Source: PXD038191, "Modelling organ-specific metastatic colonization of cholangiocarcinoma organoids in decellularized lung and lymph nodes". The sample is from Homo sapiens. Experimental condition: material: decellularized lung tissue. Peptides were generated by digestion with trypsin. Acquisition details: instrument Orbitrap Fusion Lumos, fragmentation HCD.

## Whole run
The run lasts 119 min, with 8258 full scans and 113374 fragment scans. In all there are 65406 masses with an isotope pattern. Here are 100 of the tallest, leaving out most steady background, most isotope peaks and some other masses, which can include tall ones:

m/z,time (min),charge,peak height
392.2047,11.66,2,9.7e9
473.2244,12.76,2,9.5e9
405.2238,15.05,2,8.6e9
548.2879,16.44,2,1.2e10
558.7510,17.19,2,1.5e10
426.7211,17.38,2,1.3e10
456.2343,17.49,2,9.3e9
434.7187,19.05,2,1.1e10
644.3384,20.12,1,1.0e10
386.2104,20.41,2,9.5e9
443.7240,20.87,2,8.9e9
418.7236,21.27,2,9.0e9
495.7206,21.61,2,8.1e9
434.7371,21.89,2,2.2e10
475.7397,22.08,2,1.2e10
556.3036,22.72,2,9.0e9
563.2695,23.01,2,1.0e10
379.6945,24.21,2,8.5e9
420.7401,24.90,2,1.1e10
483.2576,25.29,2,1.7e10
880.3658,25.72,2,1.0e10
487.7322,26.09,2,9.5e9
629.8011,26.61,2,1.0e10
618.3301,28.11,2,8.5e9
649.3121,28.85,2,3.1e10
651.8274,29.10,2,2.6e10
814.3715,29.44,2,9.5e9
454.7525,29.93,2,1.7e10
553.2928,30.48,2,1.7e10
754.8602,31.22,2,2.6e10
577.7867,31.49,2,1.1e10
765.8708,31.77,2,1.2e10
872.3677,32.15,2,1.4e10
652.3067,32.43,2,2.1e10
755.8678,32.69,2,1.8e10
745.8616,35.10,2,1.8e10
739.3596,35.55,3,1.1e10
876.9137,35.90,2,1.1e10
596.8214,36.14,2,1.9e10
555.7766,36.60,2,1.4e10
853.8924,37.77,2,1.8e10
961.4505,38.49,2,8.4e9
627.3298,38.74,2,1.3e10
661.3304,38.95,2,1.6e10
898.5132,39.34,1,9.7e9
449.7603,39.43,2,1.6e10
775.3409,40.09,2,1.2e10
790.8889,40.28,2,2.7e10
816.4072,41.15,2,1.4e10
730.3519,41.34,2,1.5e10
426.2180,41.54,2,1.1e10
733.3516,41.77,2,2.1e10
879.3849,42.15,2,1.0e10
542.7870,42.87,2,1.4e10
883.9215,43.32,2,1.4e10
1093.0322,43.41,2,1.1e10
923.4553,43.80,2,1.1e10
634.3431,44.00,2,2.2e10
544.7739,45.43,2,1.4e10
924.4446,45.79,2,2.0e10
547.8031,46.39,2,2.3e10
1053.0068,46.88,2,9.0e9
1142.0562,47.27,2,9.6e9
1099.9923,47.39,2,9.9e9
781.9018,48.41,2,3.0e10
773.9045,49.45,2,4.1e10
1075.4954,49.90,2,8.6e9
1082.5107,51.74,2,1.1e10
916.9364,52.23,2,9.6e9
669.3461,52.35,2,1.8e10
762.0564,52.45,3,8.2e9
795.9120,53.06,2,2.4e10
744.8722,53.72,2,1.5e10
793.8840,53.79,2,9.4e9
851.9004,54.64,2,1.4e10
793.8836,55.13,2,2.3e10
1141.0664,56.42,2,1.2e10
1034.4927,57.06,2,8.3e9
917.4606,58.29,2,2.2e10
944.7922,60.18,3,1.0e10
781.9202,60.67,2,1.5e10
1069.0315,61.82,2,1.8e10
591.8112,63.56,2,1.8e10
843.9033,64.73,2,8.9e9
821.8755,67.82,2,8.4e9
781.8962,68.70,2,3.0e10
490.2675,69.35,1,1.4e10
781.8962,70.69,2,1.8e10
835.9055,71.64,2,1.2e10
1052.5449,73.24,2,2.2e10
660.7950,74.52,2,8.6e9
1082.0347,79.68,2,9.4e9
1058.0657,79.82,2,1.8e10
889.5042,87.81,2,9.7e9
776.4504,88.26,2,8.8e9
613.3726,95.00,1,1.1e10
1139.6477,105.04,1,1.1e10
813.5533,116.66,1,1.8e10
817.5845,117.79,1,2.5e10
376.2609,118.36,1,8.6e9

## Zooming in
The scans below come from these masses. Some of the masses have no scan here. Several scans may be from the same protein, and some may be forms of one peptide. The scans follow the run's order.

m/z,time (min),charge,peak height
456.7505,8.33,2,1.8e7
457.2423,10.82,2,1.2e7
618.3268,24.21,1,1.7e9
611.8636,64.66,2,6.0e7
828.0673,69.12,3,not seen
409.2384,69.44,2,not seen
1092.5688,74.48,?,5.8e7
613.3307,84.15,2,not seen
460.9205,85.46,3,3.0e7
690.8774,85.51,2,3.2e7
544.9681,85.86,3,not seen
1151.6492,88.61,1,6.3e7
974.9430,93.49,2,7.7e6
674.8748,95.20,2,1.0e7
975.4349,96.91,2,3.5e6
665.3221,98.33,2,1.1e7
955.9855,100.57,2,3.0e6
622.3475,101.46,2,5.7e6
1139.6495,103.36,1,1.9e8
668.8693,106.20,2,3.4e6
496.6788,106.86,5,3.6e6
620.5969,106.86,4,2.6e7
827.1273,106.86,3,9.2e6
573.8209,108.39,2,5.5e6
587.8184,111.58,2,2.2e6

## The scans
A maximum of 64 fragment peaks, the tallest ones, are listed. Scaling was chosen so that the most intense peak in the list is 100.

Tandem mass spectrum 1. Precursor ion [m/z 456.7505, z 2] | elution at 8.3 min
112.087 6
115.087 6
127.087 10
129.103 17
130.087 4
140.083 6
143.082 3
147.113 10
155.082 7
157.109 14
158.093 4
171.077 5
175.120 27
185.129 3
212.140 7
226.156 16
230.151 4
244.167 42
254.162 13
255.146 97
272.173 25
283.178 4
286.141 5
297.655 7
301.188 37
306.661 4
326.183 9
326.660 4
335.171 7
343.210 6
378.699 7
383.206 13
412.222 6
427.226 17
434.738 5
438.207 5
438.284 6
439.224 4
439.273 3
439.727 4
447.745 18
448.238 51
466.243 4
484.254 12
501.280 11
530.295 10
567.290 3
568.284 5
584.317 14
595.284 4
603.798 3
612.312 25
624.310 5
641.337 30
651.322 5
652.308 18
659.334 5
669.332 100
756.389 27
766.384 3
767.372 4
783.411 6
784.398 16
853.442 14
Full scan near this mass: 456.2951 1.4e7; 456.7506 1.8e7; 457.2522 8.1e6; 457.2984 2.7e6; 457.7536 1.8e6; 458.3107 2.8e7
Call: RPETQGPK (0.99)
What each peak is: 112.09: immonium R-NH3; 127.09: internal-GP-CO; 129.10: y1-H2O; 130.09: y1-NH3; 147.11: y1; 155.08: internal-GP; 226.16: y2-H2O; 244.17: y2; 254.16: b2; 283.18: y3-H2O; 297.66: b5-H2O(2+); 301.19: y3; 306.66: b5(2+); 326.66: b6-NH3(2+); 335.17: b6(2+); 378.70: y7(2+); 383.21: b3; 412.22: y4-NH3; 447.75: prec-H2O(2+); 448.24: prec-NH3(2+); 466.24: b4-H2O; 484.25: b4; 530.30: y5; 584.32: a5; 595.28: b5-NH3; 612.31: b5; 641.34: a6; 651.32: b6-H2O; 652.31: b6-NH3; 659.33: y6; 669.33: b6; 756.39: y7; 766.38: b7

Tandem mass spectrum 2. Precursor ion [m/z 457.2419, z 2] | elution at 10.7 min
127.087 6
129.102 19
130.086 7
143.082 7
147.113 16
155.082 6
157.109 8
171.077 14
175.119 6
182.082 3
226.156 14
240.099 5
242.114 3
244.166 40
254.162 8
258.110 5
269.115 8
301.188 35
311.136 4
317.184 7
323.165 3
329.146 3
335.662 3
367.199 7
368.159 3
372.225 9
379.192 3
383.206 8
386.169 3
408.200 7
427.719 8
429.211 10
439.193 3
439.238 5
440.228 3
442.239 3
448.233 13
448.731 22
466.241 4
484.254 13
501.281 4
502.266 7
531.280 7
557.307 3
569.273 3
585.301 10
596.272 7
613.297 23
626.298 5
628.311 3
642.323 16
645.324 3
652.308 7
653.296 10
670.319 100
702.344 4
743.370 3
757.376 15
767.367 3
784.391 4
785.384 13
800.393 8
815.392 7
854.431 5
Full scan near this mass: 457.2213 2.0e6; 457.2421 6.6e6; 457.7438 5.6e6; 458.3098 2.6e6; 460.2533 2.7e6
Relative to scan 1, the neutral mass is about 0.98 Da heavier. Recurring here: scan 1's b2, b3, b4, y1, y2 and y3. Shifted by that mass, divided by the ion's charge: that scan's b5 to 613.30, b6 to 670.32, b6(2+) to 335.66, b7 to 767.37, y5 to 531.28.
Call: RPETQ[Deamidated]GPK (0.99)
What each peak is: 127.09: internal-GP-CO; 129.10: y1-H2O; 130.09: y1-NH3; 147.11: y1; 155.08: internal-GP; 226.16: y2-H2O; 244.17: y2; 254.16: b2; 301.19: y3; 335.66: b6(2+); 379.19: y7(2+); 383.21: b3; 448.23: prec-H2O(2+); 448.73: prec-NH3(2+); 466.24: b4-H2O; 484.25: b4; 531.28: y5; 585.30: a5; 596.27: b5-NH3; 613.30: b5; 642.32: a6; 652.31: b6-H2O; 653.30: b6-NH3; 670.32: b6; 757.38: y7; 767.37: b7

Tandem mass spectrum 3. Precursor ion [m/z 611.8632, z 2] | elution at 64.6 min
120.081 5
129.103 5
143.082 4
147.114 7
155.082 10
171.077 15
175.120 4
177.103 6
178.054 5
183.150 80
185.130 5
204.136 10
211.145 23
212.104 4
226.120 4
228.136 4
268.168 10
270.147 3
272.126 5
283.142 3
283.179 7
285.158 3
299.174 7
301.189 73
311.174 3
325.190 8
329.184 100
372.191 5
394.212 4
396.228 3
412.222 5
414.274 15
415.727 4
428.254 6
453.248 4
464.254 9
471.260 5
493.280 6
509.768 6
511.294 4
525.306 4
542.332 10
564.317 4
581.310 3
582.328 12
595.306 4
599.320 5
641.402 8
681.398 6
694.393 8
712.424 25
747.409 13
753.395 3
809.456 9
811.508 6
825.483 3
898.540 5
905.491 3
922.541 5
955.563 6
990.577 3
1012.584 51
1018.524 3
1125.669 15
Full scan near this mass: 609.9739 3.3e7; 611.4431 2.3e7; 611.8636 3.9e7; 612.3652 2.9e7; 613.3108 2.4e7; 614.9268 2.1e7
Call: PLGGSVAVQLPGK (0.99)
What each peak is: 129.10: y1-H2O; 147.11: y1; 155.08: internal-PG; 183.15: a2; 204.14: y2; 211.15: b2; 228.14: internal-VQ; 268.17: b3; 283.18: y3-H2O; 299.17: internal-AVQ; 301.19: y3; 325.19: b4; 394.21: b5-H2O; 396.23: internal-QLPG; 412.22: b5; 414.27: y4; 493.28: b6-H2O; 511.29: b6; 525.31: y5-NH3; 542.33: y5; 564.32: b7-H2O; 582.33: b7; 641.40: y6; 681.40: b8; 809.46: b9; 811.51: y8; 898.54: y9; 922.54: b10; 955.56: y10; 1012.58: y11; 1125.67: y12

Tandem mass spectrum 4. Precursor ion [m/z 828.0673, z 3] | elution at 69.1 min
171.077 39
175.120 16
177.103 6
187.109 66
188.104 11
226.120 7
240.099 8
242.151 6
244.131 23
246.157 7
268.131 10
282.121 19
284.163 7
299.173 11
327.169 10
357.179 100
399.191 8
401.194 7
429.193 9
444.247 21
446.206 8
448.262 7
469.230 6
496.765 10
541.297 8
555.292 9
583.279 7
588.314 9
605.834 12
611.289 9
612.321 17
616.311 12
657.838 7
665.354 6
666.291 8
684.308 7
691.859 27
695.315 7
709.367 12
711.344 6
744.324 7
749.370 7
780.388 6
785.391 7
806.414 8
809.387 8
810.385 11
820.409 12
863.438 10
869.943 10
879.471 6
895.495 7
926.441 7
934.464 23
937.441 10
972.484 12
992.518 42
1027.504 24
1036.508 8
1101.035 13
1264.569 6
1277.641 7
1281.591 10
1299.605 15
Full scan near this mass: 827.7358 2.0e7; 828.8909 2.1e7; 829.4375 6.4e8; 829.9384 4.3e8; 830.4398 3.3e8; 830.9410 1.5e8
Call: GSHFWEVAADGN[Deamidated]VSEPRPLQER (0.85)
What each peak is: 175.12: y1; 242.15: internal-VAA; 282.12: b3; 357.18: internal-VAAD; 401.19: a4; 429.19: b4; 448.26: y7(2+); 605.83: y10(2+); 691.86: y12(2+); 749.37: y13(2+); 820.41: y15(2+); 869.94: y16(2+); 934.46: y17(2+); 1027.50: y18(2+); 1101.04: y19(2+)

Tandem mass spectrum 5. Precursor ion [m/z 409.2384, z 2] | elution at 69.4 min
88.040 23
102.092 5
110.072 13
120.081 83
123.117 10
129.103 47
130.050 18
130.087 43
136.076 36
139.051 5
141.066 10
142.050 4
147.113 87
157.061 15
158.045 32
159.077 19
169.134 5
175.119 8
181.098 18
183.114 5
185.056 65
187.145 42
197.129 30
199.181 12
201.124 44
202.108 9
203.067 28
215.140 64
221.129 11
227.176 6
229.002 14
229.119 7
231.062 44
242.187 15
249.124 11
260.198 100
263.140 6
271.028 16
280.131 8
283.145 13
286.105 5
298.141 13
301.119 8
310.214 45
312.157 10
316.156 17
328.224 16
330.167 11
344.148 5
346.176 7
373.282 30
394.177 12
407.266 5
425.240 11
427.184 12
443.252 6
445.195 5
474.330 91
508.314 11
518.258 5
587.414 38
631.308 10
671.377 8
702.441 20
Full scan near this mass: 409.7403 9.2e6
Call: N[Deamidated]DITLLK (0.98)
What each peak is: 88.04: a1; 129.10: y1-H2O; 130.09: y1-NH3; 147.11: y1; 203.07: a2; 231.06: b2; 242.19: y2-H2O; 260.20: y2; 310.21: internal-ITL-H2O; 312.16: internal-DIT-H2O; 328.22: internal-ITL; 330.17: internal-DIT; 344.15: b3; 373.28: y3; 427.18: b4-H2O; 443.25: internal-DITL; 445.20: b4; 474.33: y4; 587.41: y5; 702.44: y6

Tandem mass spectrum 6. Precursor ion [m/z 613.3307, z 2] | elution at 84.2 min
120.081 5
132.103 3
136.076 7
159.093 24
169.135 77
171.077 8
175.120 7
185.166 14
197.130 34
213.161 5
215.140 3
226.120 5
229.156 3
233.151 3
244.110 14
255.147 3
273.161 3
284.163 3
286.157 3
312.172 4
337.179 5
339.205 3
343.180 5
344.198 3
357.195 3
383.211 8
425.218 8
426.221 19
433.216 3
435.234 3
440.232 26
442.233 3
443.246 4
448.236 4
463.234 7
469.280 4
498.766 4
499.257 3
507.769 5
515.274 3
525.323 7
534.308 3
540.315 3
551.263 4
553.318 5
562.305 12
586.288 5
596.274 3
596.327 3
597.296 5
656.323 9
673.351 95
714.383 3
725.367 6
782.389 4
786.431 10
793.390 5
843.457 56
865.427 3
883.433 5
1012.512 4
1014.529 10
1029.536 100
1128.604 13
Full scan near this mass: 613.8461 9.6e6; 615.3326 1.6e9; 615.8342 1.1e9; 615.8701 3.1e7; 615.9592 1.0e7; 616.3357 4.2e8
Call: PVWGLPQLC[Carbamidomethyl]R (0.99)
What each peak is: 159.09: immonium W; 169.14: a2; 175.12: y1; 197.13: b2; 226.12: internal-PQ; 244.11: internal-WG; 286.16: internal-VW; 337.18: y5(2+); 339.21: internal-LPQ; 343.18: internal-VWG; 357.20: internal-WGL; 383.21: b3; 440.23: b4; 448.24: y3; 515.27: y8(2+); 525.32: a5; 553.32: b5; 656.32: y5-NH3; 673.35: y5; 786.43: y6; 843.46: y7; 1012.51: y8-NH3; 1029.54: y8; 1128.60: y9

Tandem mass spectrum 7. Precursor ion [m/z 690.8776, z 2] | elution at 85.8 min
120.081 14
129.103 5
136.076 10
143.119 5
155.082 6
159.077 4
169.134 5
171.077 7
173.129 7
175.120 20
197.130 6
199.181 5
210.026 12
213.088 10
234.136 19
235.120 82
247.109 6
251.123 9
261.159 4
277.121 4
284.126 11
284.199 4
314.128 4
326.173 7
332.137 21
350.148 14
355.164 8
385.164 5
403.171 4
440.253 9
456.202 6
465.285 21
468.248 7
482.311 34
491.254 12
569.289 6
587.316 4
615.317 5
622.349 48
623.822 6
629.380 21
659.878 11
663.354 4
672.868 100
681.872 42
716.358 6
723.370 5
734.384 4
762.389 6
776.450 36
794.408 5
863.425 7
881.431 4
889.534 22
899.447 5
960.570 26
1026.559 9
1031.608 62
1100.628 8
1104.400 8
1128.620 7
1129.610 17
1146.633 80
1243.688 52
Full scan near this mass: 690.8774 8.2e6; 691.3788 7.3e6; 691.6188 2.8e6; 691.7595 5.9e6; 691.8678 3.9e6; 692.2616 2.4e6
Call: HPDAALFFPPLR (0.99)
What each peak is: 120.08: immonium F; 175.12: y1; 213.09: internal-PD; 235.12: b2; 261.16: internal-LF; 284.13: internal-PDA; 332.14: b3-H2O; 350.15: b3; 355.16: internal-PDAA; 403.17: b4-H2O; 465.29: y4-NH3; 468.25: internal-PDAAL; 482.31: y4; 615.32: internal-PDAALF; 622.35: y11(2+); 629.38: y5; 681.87: prec-H2O(2+); 776.45: y6; 881.43: b8-H2O; 889.53: y7; 899.45: b8; 960.57: y8; 1031.61: y9; 1128.62: y10-H2O; 1129.61: y10-NH3; 1146.63: y10; 1243.69: y11

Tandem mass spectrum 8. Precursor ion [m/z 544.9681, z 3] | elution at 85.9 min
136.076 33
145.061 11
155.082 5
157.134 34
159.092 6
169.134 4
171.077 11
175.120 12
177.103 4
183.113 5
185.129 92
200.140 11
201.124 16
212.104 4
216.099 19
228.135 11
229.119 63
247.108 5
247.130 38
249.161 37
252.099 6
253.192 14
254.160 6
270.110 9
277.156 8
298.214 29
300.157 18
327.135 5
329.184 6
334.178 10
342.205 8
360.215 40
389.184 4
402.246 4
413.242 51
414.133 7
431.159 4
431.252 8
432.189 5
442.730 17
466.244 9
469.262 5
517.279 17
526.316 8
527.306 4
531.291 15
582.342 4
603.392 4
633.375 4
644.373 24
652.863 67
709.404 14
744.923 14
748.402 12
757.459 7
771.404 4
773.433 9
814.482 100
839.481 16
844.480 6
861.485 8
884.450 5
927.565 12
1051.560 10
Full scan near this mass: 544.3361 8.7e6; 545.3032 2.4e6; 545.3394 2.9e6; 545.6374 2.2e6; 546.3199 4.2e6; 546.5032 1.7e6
Call: SGALPRPDGSIIFFR (0.99)
What each peak is: 145.06: b2; 175.12: y1; 216.10: b3; 329.18: b4; 469.26: y3; 517.28: b11-H2O(2+); 582.34: b6; 652.86: y11(2+); 709.40: y12(2+); 744.92: y13(2+); 773.43: y14(2+); 839.48: y7; 1051.56: b11

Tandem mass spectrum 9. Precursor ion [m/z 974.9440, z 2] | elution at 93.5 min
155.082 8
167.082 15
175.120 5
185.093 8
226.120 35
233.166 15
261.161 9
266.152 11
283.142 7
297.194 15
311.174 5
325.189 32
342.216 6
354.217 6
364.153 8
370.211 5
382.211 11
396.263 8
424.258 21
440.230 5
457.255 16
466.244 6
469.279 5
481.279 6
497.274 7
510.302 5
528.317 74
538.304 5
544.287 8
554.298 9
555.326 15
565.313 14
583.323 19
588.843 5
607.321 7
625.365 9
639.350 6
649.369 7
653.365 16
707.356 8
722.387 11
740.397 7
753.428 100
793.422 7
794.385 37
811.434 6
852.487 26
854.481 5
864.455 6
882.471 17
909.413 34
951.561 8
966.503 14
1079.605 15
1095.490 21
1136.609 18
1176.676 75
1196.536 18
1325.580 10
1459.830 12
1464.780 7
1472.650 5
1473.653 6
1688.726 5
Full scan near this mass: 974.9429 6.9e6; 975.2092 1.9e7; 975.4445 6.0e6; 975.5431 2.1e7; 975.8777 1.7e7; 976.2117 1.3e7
Call: LFTDFETWDSYSPQGR (0.99)
What each peak is: 175.12: y1; 233.17: a2; 261.16: b2; 283.14: internal-PQG; 364.15: internal-FTD; 440.23: y4-NH3; 457.26: y4; 544.29: y5; 707.36: y6; 794.39: y7; 909.41: y8; 1095.49: y9; 1196.54: y10; 1325.58: y11; 1472.65: y12; 1473.65: y12+i; 1688.73: y14

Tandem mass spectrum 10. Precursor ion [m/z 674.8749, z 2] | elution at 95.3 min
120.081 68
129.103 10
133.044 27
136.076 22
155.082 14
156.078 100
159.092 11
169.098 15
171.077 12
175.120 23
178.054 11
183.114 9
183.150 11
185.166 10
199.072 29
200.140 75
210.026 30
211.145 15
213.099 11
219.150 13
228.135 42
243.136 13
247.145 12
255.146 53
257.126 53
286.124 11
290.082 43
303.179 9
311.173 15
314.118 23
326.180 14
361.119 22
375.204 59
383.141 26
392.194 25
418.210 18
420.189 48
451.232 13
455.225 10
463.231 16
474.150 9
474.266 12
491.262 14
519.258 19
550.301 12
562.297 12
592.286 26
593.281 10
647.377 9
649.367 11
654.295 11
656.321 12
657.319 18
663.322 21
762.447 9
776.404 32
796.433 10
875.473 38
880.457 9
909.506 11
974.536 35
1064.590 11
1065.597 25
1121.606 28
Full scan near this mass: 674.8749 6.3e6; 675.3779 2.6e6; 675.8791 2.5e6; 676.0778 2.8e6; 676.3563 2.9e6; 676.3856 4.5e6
Call: NLFVVLAHEIGH (0.99)
What each peak is: 120.08: immonium F; 156.08: y1; 200.14: a2; 213.10: y2; 228.14: b2; 326.18: y3; 375.20: b3; 451.23: internal-LAHE; 455.23: y4; 474.27: b4; 592.29: y5; 663.32: y6; 776.40: y7; 875.47: y8; 974.54: y9; 1121.61: y10

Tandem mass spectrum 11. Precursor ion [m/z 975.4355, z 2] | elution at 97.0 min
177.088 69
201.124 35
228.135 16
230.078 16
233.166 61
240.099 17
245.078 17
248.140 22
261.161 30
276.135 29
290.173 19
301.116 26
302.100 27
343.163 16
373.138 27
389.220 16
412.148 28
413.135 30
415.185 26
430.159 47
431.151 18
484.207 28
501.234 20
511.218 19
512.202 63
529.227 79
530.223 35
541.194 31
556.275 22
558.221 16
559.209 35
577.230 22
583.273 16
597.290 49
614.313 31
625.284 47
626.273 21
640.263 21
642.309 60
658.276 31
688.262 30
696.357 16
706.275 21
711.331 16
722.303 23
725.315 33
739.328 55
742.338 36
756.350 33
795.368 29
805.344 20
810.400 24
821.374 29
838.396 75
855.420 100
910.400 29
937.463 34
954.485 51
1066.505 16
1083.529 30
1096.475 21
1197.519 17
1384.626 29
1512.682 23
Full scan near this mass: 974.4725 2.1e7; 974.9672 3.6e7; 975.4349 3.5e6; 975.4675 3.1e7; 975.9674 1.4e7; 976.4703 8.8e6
Compared with scan 9, the neutral mass is about 0.98 Da heavier. The peaks in common include scan 9's b2. Moved by the same mass: scan 9's y7 to 795.37, y8 to 910.40, y9 to 1096.48, y10 to 1197.52.
Call: LFTDFETWDSYSPQ[Deamidated]GR (0.70)
What each peak is: 233.17: a2; 261.16: b2; 795.37: y7; 910.40: y8; 1096.48: y9; 1197.52: y10

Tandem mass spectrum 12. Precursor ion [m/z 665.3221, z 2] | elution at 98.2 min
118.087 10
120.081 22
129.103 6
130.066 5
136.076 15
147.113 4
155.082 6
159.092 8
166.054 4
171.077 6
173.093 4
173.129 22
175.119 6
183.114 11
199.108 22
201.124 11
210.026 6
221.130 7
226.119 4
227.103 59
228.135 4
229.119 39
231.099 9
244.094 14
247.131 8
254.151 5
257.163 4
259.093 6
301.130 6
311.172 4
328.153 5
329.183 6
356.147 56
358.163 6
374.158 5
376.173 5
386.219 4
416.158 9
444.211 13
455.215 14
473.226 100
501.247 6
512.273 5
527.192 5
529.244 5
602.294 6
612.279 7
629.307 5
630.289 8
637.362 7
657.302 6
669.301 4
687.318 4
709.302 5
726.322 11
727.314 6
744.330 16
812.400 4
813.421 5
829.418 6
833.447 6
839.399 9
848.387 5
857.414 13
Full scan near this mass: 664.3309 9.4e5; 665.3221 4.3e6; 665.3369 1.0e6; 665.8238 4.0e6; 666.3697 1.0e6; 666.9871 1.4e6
Call: SLQDWGGIPEEV (0.99)
What each peak is: 118.09: y1; 159.09: immonium W; 173.13: a2; 183.11: b2-H2O; 199.11: internal-PE-CO; 201.12: b2; 227.10: internal-PE; 228.14: internal-GGI; 229.12: y2-H2O; 231.10: internal-EE-CO; 244.09: internal-QD; 247.13: y2; 259.09: internal-EE; 301.13: internal-WGG; 311.17: b3-H2O; 329.18: b3; 356.15: internal-PEE; 358.16: y3-H2O; 376.17: y3; 416.16: internal-DWGG; 444.21: b4; 455.22: y4-H2O; 473.23: y4; 602.29: a5; 612.28: b5-H2O; 630.29: b5; 669.30: b6-H2O; 687.32: b6; 726.32: b7-H2O; 727.31: b7-NH3; 744.33: b7; 829.42: a8; 839.40: b8-H2O; 857.41: b8

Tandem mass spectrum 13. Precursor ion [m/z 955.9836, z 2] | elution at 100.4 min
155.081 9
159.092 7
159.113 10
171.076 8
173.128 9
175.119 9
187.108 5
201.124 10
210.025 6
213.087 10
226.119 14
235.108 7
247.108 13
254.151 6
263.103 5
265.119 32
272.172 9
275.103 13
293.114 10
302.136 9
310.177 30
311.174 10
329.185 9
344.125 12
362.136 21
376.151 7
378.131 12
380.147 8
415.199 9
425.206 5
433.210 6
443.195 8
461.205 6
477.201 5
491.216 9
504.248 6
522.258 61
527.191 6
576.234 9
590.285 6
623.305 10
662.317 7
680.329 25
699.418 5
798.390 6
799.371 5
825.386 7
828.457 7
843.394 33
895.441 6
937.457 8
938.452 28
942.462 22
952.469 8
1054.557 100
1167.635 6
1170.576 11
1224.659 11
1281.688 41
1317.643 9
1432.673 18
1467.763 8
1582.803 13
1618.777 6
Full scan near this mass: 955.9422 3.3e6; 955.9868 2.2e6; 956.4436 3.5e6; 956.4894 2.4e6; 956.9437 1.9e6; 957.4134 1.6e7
Compared with scan 12, the neutral mass is about 581.32 Da heavier. Shared peaks include that scan's b2 and b3. Moved by the same mass: that scan's y1 to 699.42 (y7 here), y2 to 828.46 (y8 here), y4 to 1054.56 (y10 here).
Call: SLQDWGGIPEEVSGALPR (0.99)
What each peak is: 159.09: immonium W; 173.13: a2; 175.12: y1; 201.12: b2; 272.17: y2; 311.17: b3-H2O; 329.19: b3; 699.42: y7; 828.46: y8; 937.46: b9-NH3; 1054.56: y10; 1167.64: y11; 1224.66: y12; 1281.69: y13; 1467.76: y14; 1582.80: y15

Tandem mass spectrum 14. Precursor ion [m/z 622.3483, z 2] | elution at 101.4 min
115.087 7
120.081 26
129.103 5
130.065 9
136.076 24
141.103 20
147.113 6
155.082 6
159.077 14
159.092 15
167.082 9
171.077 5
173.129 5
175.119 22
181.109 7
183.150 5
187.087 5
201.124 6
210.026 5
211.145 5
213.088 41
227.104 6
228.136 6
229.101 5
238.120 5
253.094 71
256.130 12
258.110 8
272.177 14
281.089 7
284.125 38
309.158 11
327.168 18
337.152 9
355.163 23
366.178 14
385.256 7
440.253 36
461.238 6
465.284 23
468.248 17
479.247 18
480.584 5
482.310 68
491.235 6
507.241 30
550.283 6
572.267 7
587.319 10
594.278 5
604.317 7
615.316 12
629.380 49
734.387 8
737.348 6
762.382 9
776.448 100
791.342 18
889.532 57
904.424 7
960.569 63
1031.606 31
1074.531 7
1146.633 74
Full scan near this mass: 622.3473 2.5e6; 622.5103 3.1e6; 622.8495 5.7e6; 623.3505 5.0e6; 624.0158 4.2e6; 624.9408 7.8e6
Relative to scan 7, this peptide measures about 137.06 Da lighter. Shared peaks include scan 7's y1, y4, y5, y6, y7, y8, y9 and y10. Moved by the same mass: that scan's b3 to 213.09 (b2 here), b8 to 762.38 (b7 here).
Call: PDAALFFPPLR (0.99)
What each peak is: 120.08: immonium F; 175.12: y1; 183.15: internal-PL-CO; 211.15: internal-PL; 213.09: b2; 256.13: a3; 258.11: internal-DAA; 284.13: b3; 327.17: a4; 337.15: b4-H2O; 355.16: b4; 385.26: y3; 440.25: a5; 465.28: y4-NH3; 468.25: b5; 482.31: y4; 587.32: a6; 615.32: b6; 629.38: y5; 734.39: a7; 762.38: b7; 776.45: y6; 889.53: y7; 960.57: y8; 1031.61: y9; 1146.63: y10

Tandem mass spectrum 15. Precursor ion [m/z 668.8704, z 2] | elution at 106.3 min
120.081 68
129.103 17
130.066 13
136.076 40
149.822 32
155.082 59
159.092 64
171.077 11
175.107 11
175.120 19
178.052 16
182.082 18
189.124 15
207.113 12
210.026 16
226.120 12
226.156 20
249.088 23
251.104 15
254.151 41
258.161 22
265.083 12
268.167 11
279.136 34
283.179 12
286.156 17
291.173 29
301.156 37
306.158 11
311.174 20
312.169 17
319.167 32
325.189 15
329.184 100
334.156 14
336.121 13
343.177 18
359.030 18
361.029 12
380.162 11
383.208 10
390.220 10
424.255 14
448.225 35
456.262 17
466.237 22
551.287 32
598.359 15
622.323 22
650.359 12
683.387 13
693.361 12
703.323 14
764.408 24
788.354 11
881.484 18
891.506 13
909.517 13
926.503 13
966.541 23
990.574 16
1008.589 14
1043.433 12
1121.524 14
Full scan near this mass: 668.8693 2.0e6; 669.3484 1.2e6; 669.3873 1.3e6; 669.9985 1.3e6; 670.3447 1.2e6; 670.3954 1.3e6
Call: WVGLPPNIEAAAV (0.60)
What each peak is: 159.09: immonium W; 189.12: y2; 258.16: a2; 286.16: b2; 343.18: b3; 456.26: b4; 650.36: b6; 764.41: b7; 881.48: y9

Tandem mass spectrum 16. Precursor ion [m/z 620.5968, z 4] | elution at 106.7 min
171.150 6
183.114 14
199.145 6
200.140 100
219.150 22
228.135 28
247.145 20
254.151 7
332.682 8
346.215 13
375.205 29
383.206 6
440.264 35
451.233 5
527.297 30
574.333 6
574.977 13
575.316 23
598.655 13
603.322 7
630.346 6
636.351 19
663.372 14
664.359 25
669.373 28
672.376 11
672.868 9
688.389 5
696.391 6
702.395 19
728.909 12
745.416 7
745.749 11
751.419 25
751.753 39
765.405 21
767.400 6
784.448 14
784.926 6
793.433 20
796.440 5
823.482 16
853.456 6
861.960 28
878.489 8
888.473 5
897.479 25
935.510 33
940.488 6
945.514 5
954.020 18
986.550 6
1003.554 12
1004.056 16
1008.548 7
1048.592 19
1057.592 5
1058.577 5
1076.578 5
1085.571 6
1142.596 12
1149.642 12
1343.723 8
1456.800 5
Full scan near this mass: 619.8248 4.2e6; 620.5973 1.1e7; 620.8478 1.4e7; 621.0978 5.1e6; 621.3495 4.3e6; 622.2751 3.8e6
Compared with scan 10, the neutral mass is about 1130.62 Da heavier. Recurring here: scan 10's b2 and b3. Moved by the same mass: scan 10's y2 to 1343.72 (y13 here), y3 to 1456.80 (y14 here).
Call: NLFVVLAHEIGHTLGLTHSPAPR (0.99)
What each peak is: 171.15: internal-VV-CO; 199.15: internal-VV; 200.14: a2; 219.15: internal-FV-CO; 228.14: b2; 247.15: internal-FV; 332.68: y6(2+); 346.22: internal-FVV; 375.21: b3; 383.21: y7(2+); 440.26: y4; 451.23: internal-LAHE; 527.30: y5; 574.98: y16(3+); 575.32: y16(3+)+i; 598.66: y17(3+); 636.35: y18(3+); 664.36: y6; 669.37: y19(3+); 702.40: y20(3+); 728.91: y14(2+); 751.42: y21(3+); 751.75: y21(3+)+i; 765.41: y7; 793.43: y15(2+); 861.96: y16(2+); 878.49: y8; 888.47: y17-H2O(2+); 897.48: y17(2+); 935.51: y9; 945.51: y18-NH3(2+); 954.02: y18(2+); 1003.55: y19(2+); 1004.06: y19(2+)+i; 1048.59: y10; 1149.64: y11; 1343.72: y13; 1456.80: y14

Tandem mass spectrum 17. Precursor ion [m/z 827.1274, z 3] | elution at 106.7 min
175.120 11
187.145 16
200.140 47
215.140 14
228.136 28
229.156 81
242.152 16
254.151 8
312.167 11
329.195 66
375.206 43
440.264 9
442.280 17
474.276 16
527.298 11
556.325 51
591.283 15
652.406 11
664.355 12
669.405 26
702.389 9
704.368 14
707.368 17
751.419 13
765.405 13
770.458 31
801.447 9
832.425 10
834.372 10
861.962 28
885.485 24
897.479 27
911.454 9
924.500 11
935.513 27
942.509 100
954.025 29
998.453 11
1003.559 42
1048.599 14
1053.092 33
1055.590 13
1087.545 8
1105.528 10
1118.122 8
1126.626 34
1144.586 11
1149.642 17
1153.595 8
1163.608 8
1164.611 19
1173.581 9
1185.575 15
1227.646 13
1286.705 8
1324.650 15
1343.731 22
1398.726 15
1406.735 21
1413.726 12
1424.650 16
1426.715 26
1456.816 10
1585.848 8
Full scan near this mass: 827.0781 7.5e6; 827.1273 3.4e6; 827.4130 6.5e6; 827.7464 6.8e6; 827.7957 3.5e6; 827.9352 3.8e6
The same neutral mass as scan 16, at another charge and at about the same time. Recurring here: scan 16's y11, y13, y14, y16(2+), y17(2+), y18(2+), y19(2+) and y21(3+).
Call: NLFVVLAHEIGHTLGLTHSPAPR (0.99)
What each peak is: 175.12: y1; 187.15: internal-TL-CO; 200.14: a2; 215.14: internal-TL; 228.14: b2; 375.21: b3; 440.26: y4; 474.28: b4; 527.30: y5; 664.36: y6; 669.41: b6-NH3; 751.42: y21(3+); 765.41: y7; 801.45: b15(2+); 861.96: y16(2+); 897.48: y17(2+); 935.51: y9; 954.03: y18(2+); 1003.56: y19(2+); 1048.60: y10; 1053.09: y20(2+); 1118.12: y21-NH3(2+); 1126.63: y21(2+); 1149.64: y11; 1286.71: y12; 1343.73: y13; 1456.82: y14; 1585.85: y15

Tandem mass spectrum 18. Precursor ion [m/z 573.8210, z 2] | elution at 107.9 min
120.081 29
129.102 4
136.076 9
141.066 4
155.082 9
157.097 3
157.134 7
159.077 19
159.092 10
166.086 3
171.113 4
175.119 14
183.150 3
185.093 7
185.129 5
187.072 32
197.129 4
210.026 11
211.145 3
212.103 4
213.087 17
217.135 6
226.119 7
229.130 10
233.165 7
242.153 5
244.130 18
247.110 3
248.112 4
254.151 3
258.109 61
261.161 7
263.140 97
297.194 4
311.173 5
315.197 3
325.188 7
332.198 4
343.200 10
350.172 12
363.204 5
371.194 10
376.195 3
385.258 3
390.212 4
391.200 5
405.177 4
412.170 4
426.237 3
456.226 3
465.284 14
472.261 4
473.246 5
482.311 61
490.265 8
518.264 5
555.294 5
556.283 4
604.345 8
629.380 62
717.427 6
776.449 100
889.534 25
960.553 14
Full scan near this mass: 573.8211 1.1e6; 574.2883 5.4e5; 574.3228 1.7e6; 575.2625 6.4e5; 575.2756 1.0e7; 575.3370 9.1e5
Compared with scan 14, the neutral mass is about 97.05 Da lighter. Shared peaks include scan 14's y1, y3, y4, y5, y6 and y7. Shifted by that mass: scan 14's b3 to 187.07 (b2 here), b4 to 258.11 (b3 here), b5 to 371.19 (b4 here), b6 to 518.26 (b5 here).
Call: DAALFFPPLR (0.99)
What each peak is: 120.08: immonium F; 157.13: internal-AL-CO; 159.08: a2; 175.12: y1; 183.15: internal-PL-CO; 185.13: internal-AL; 187.07: b2; 211.15: internal-PL; 233.17: internal-LF-CO; 258.11: b3; 261.16: internal-LF; 315.20: y5(2+); 332.20: internal-ALF; 343.20: a4; 371.19: b4; 385.26: y3; 465.28: y4-NH3; 482.31: y4; 490.27: a5; 518.26: b5; 629.38: y5; 776.45: y6; 889.53: y7

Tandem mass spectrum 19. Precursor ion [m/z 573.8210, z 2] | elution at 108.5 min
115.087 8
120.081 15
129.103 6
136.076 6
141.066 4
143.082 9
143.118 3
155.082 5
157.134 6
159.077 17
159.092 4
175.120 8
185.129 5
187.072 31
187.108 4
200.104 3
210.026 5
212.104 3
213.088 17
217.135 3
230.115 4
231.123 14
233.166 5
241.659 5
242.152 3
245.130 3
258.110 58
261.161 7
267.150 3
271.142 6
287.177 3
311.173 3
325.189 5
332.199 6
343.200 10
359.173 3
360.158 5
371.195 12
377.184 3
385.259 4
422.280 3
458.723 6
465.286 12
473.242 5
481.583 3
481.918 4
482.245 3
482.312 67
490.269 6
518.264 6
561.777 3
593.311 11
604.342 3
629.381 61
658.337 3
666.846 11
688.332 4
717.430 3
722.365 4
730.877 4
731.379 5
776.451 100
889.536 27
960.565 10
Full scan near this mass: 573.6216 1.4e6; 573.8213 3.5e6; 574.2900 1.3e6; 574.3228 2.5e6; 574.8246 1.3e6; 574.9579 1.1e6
Same precursor as scan 18. Recurring here: scan 18's b4, b5, y1, y3, y4, y5, y6 and y7.
Call: DAALFFPPLR (0.99)
What each peak is: 115.09: internal-AA-CO; 120.08: immonium F; 143.08: internal-AA; 157.13: internal-AL-CO; 159.08: a2; 175.12: y1; 185.13: internal-AL; 187.07: b2; 217.14: internal-FP-CO; 230.12: a3; 233.17: internal-LF-CO; 245.13: internal-FP; 258.11: b3; 261.16: internal-LF; 332.20: internal-ALF; 343.20: a4; 371.20: b4; 385.26: y3; 465.29: y4-NH3; 482.31: y4; 490.27: a5; 518.26: b5; 629.38: y5; 776.45: y6; 889.54: y7; 960.57: y8

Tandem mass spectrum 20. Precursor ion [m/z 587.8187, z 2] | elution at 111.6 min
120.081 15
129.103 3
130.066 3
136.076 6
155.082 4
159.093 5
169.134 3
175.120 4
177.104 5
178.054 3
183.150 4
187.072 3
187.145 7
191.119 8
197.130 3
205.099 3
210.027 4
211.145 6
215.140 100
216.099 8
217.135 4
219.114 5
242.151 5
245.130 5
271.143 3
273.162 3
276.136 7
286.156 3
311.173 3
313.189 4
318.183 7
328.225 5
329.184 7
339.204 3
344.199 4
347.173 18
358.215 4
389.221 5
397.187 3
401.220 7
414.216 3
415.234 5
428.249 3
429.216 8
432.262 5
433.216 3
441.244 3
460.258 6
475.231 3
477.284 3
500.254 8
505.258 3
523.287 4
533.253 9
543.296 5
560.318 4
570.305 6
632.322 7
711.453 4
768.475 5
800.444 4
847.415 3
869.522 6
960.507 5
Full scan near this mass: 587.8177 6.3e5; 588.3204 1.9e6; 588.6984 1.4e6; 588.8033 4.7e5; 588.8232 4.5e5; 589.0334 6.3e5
Call: AFQWVSQLPV (0.99)
What each peak is: 120.08: immonium F; 159.09: immonium W; 183.15: internal-LP-CO; 191.12: a2; 197.13: y2-H2O; 211.15: internal-LP; 215.14: y2; 216.10: internal-SQ; 219.11: b2; 242.15: internal-QL; 276.14: internal-FQ; 286.16: internal-WV; 311.17: internal-SQL-H2O; 328.23: y3; 329.18: internal-SQL; 339.20: internal-QLP; 347.17: b3; 414.22: internal-QWV; 428.25: internal-VSQL; 505.26: a4; 533.25: b4; 632.32: b5; 847.42: b7; 960.51: b8

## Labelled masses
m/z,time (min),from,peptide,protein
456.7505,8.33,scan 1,RPETQGPK,MMP28
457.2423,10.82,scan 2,RPETQ[Deamidated]GPK,MMP28
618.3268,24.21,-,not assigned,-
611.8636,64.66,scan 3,PLGGSVAVQLPGK,MMP28
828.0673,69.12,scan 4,GSHFWEVAADGN[Deamidated]VSEPRPLQER,MMP28
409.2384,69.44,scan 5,N[Deamidated]DITLLK,"Chymotrypsinogen B (P00767) of Bos taurus (or a close relative), a contaminant"
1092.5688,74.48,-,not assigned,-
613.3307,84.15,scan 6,PVWGLPQLC[Carbamidomethyl]R,MMP28
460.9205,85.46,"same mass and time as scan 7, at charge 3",HPDAALFFPPLR,MMP28
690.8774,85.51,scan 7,HPDAALFFPPLR,MMP28
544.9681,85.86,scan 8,SGALPRPDGSIIFFR,MMP28
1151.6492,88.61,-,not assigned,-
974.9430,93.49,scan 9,LFTDFETWDSYSPQGR,MMP28
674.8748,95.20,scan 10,NLFVVLAHEIGH,MMP28
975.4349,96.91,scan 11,LFTDFETWDSYSPQ[Deamidated]GR (uncertain),"MMP28, if the peptide is right"
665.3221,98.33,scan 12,SLQDWGGIPEEV,MMP28
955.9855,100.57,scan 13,SLQDWGGIPEEVSGALPR,MMP28
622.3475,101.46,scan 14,PDAALFFPPLR,MMP28
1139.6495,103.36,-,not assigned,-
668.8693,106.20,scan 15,WVGLPPNIEAAAV (uncertain),"MMP28, if the peptide is right"
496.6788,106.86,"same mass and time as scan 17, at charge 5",NLFVVLAHEIGHTLGLTHSPAPR,MMP28
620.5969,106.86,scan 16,NLFVVLAHEIGHTLGLTHSPAPR,MMP28
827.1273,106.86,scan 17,NLFVVLAHEIGHTLGLTHSPAPR,MMP28
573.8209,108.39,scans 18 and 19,DAALFFPPLR,MMP28
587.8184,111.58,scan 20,AFQWVSQLPV,MMP28

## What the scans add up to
- Scans 1, 2, 3, 4, 6, 7, 8, 9, 10, 12, 13, 14, 16, 17, 18, 19 and 20: 14 peptides of Matrix metalloproteinase-28 (MMP28, Q9H239). These scans cover residues 65-74, 233-255, 286-322, 344-365, 401-410, 417-428 and 455-481 of its 520 residues. Scans 11 and 15 may belong here too.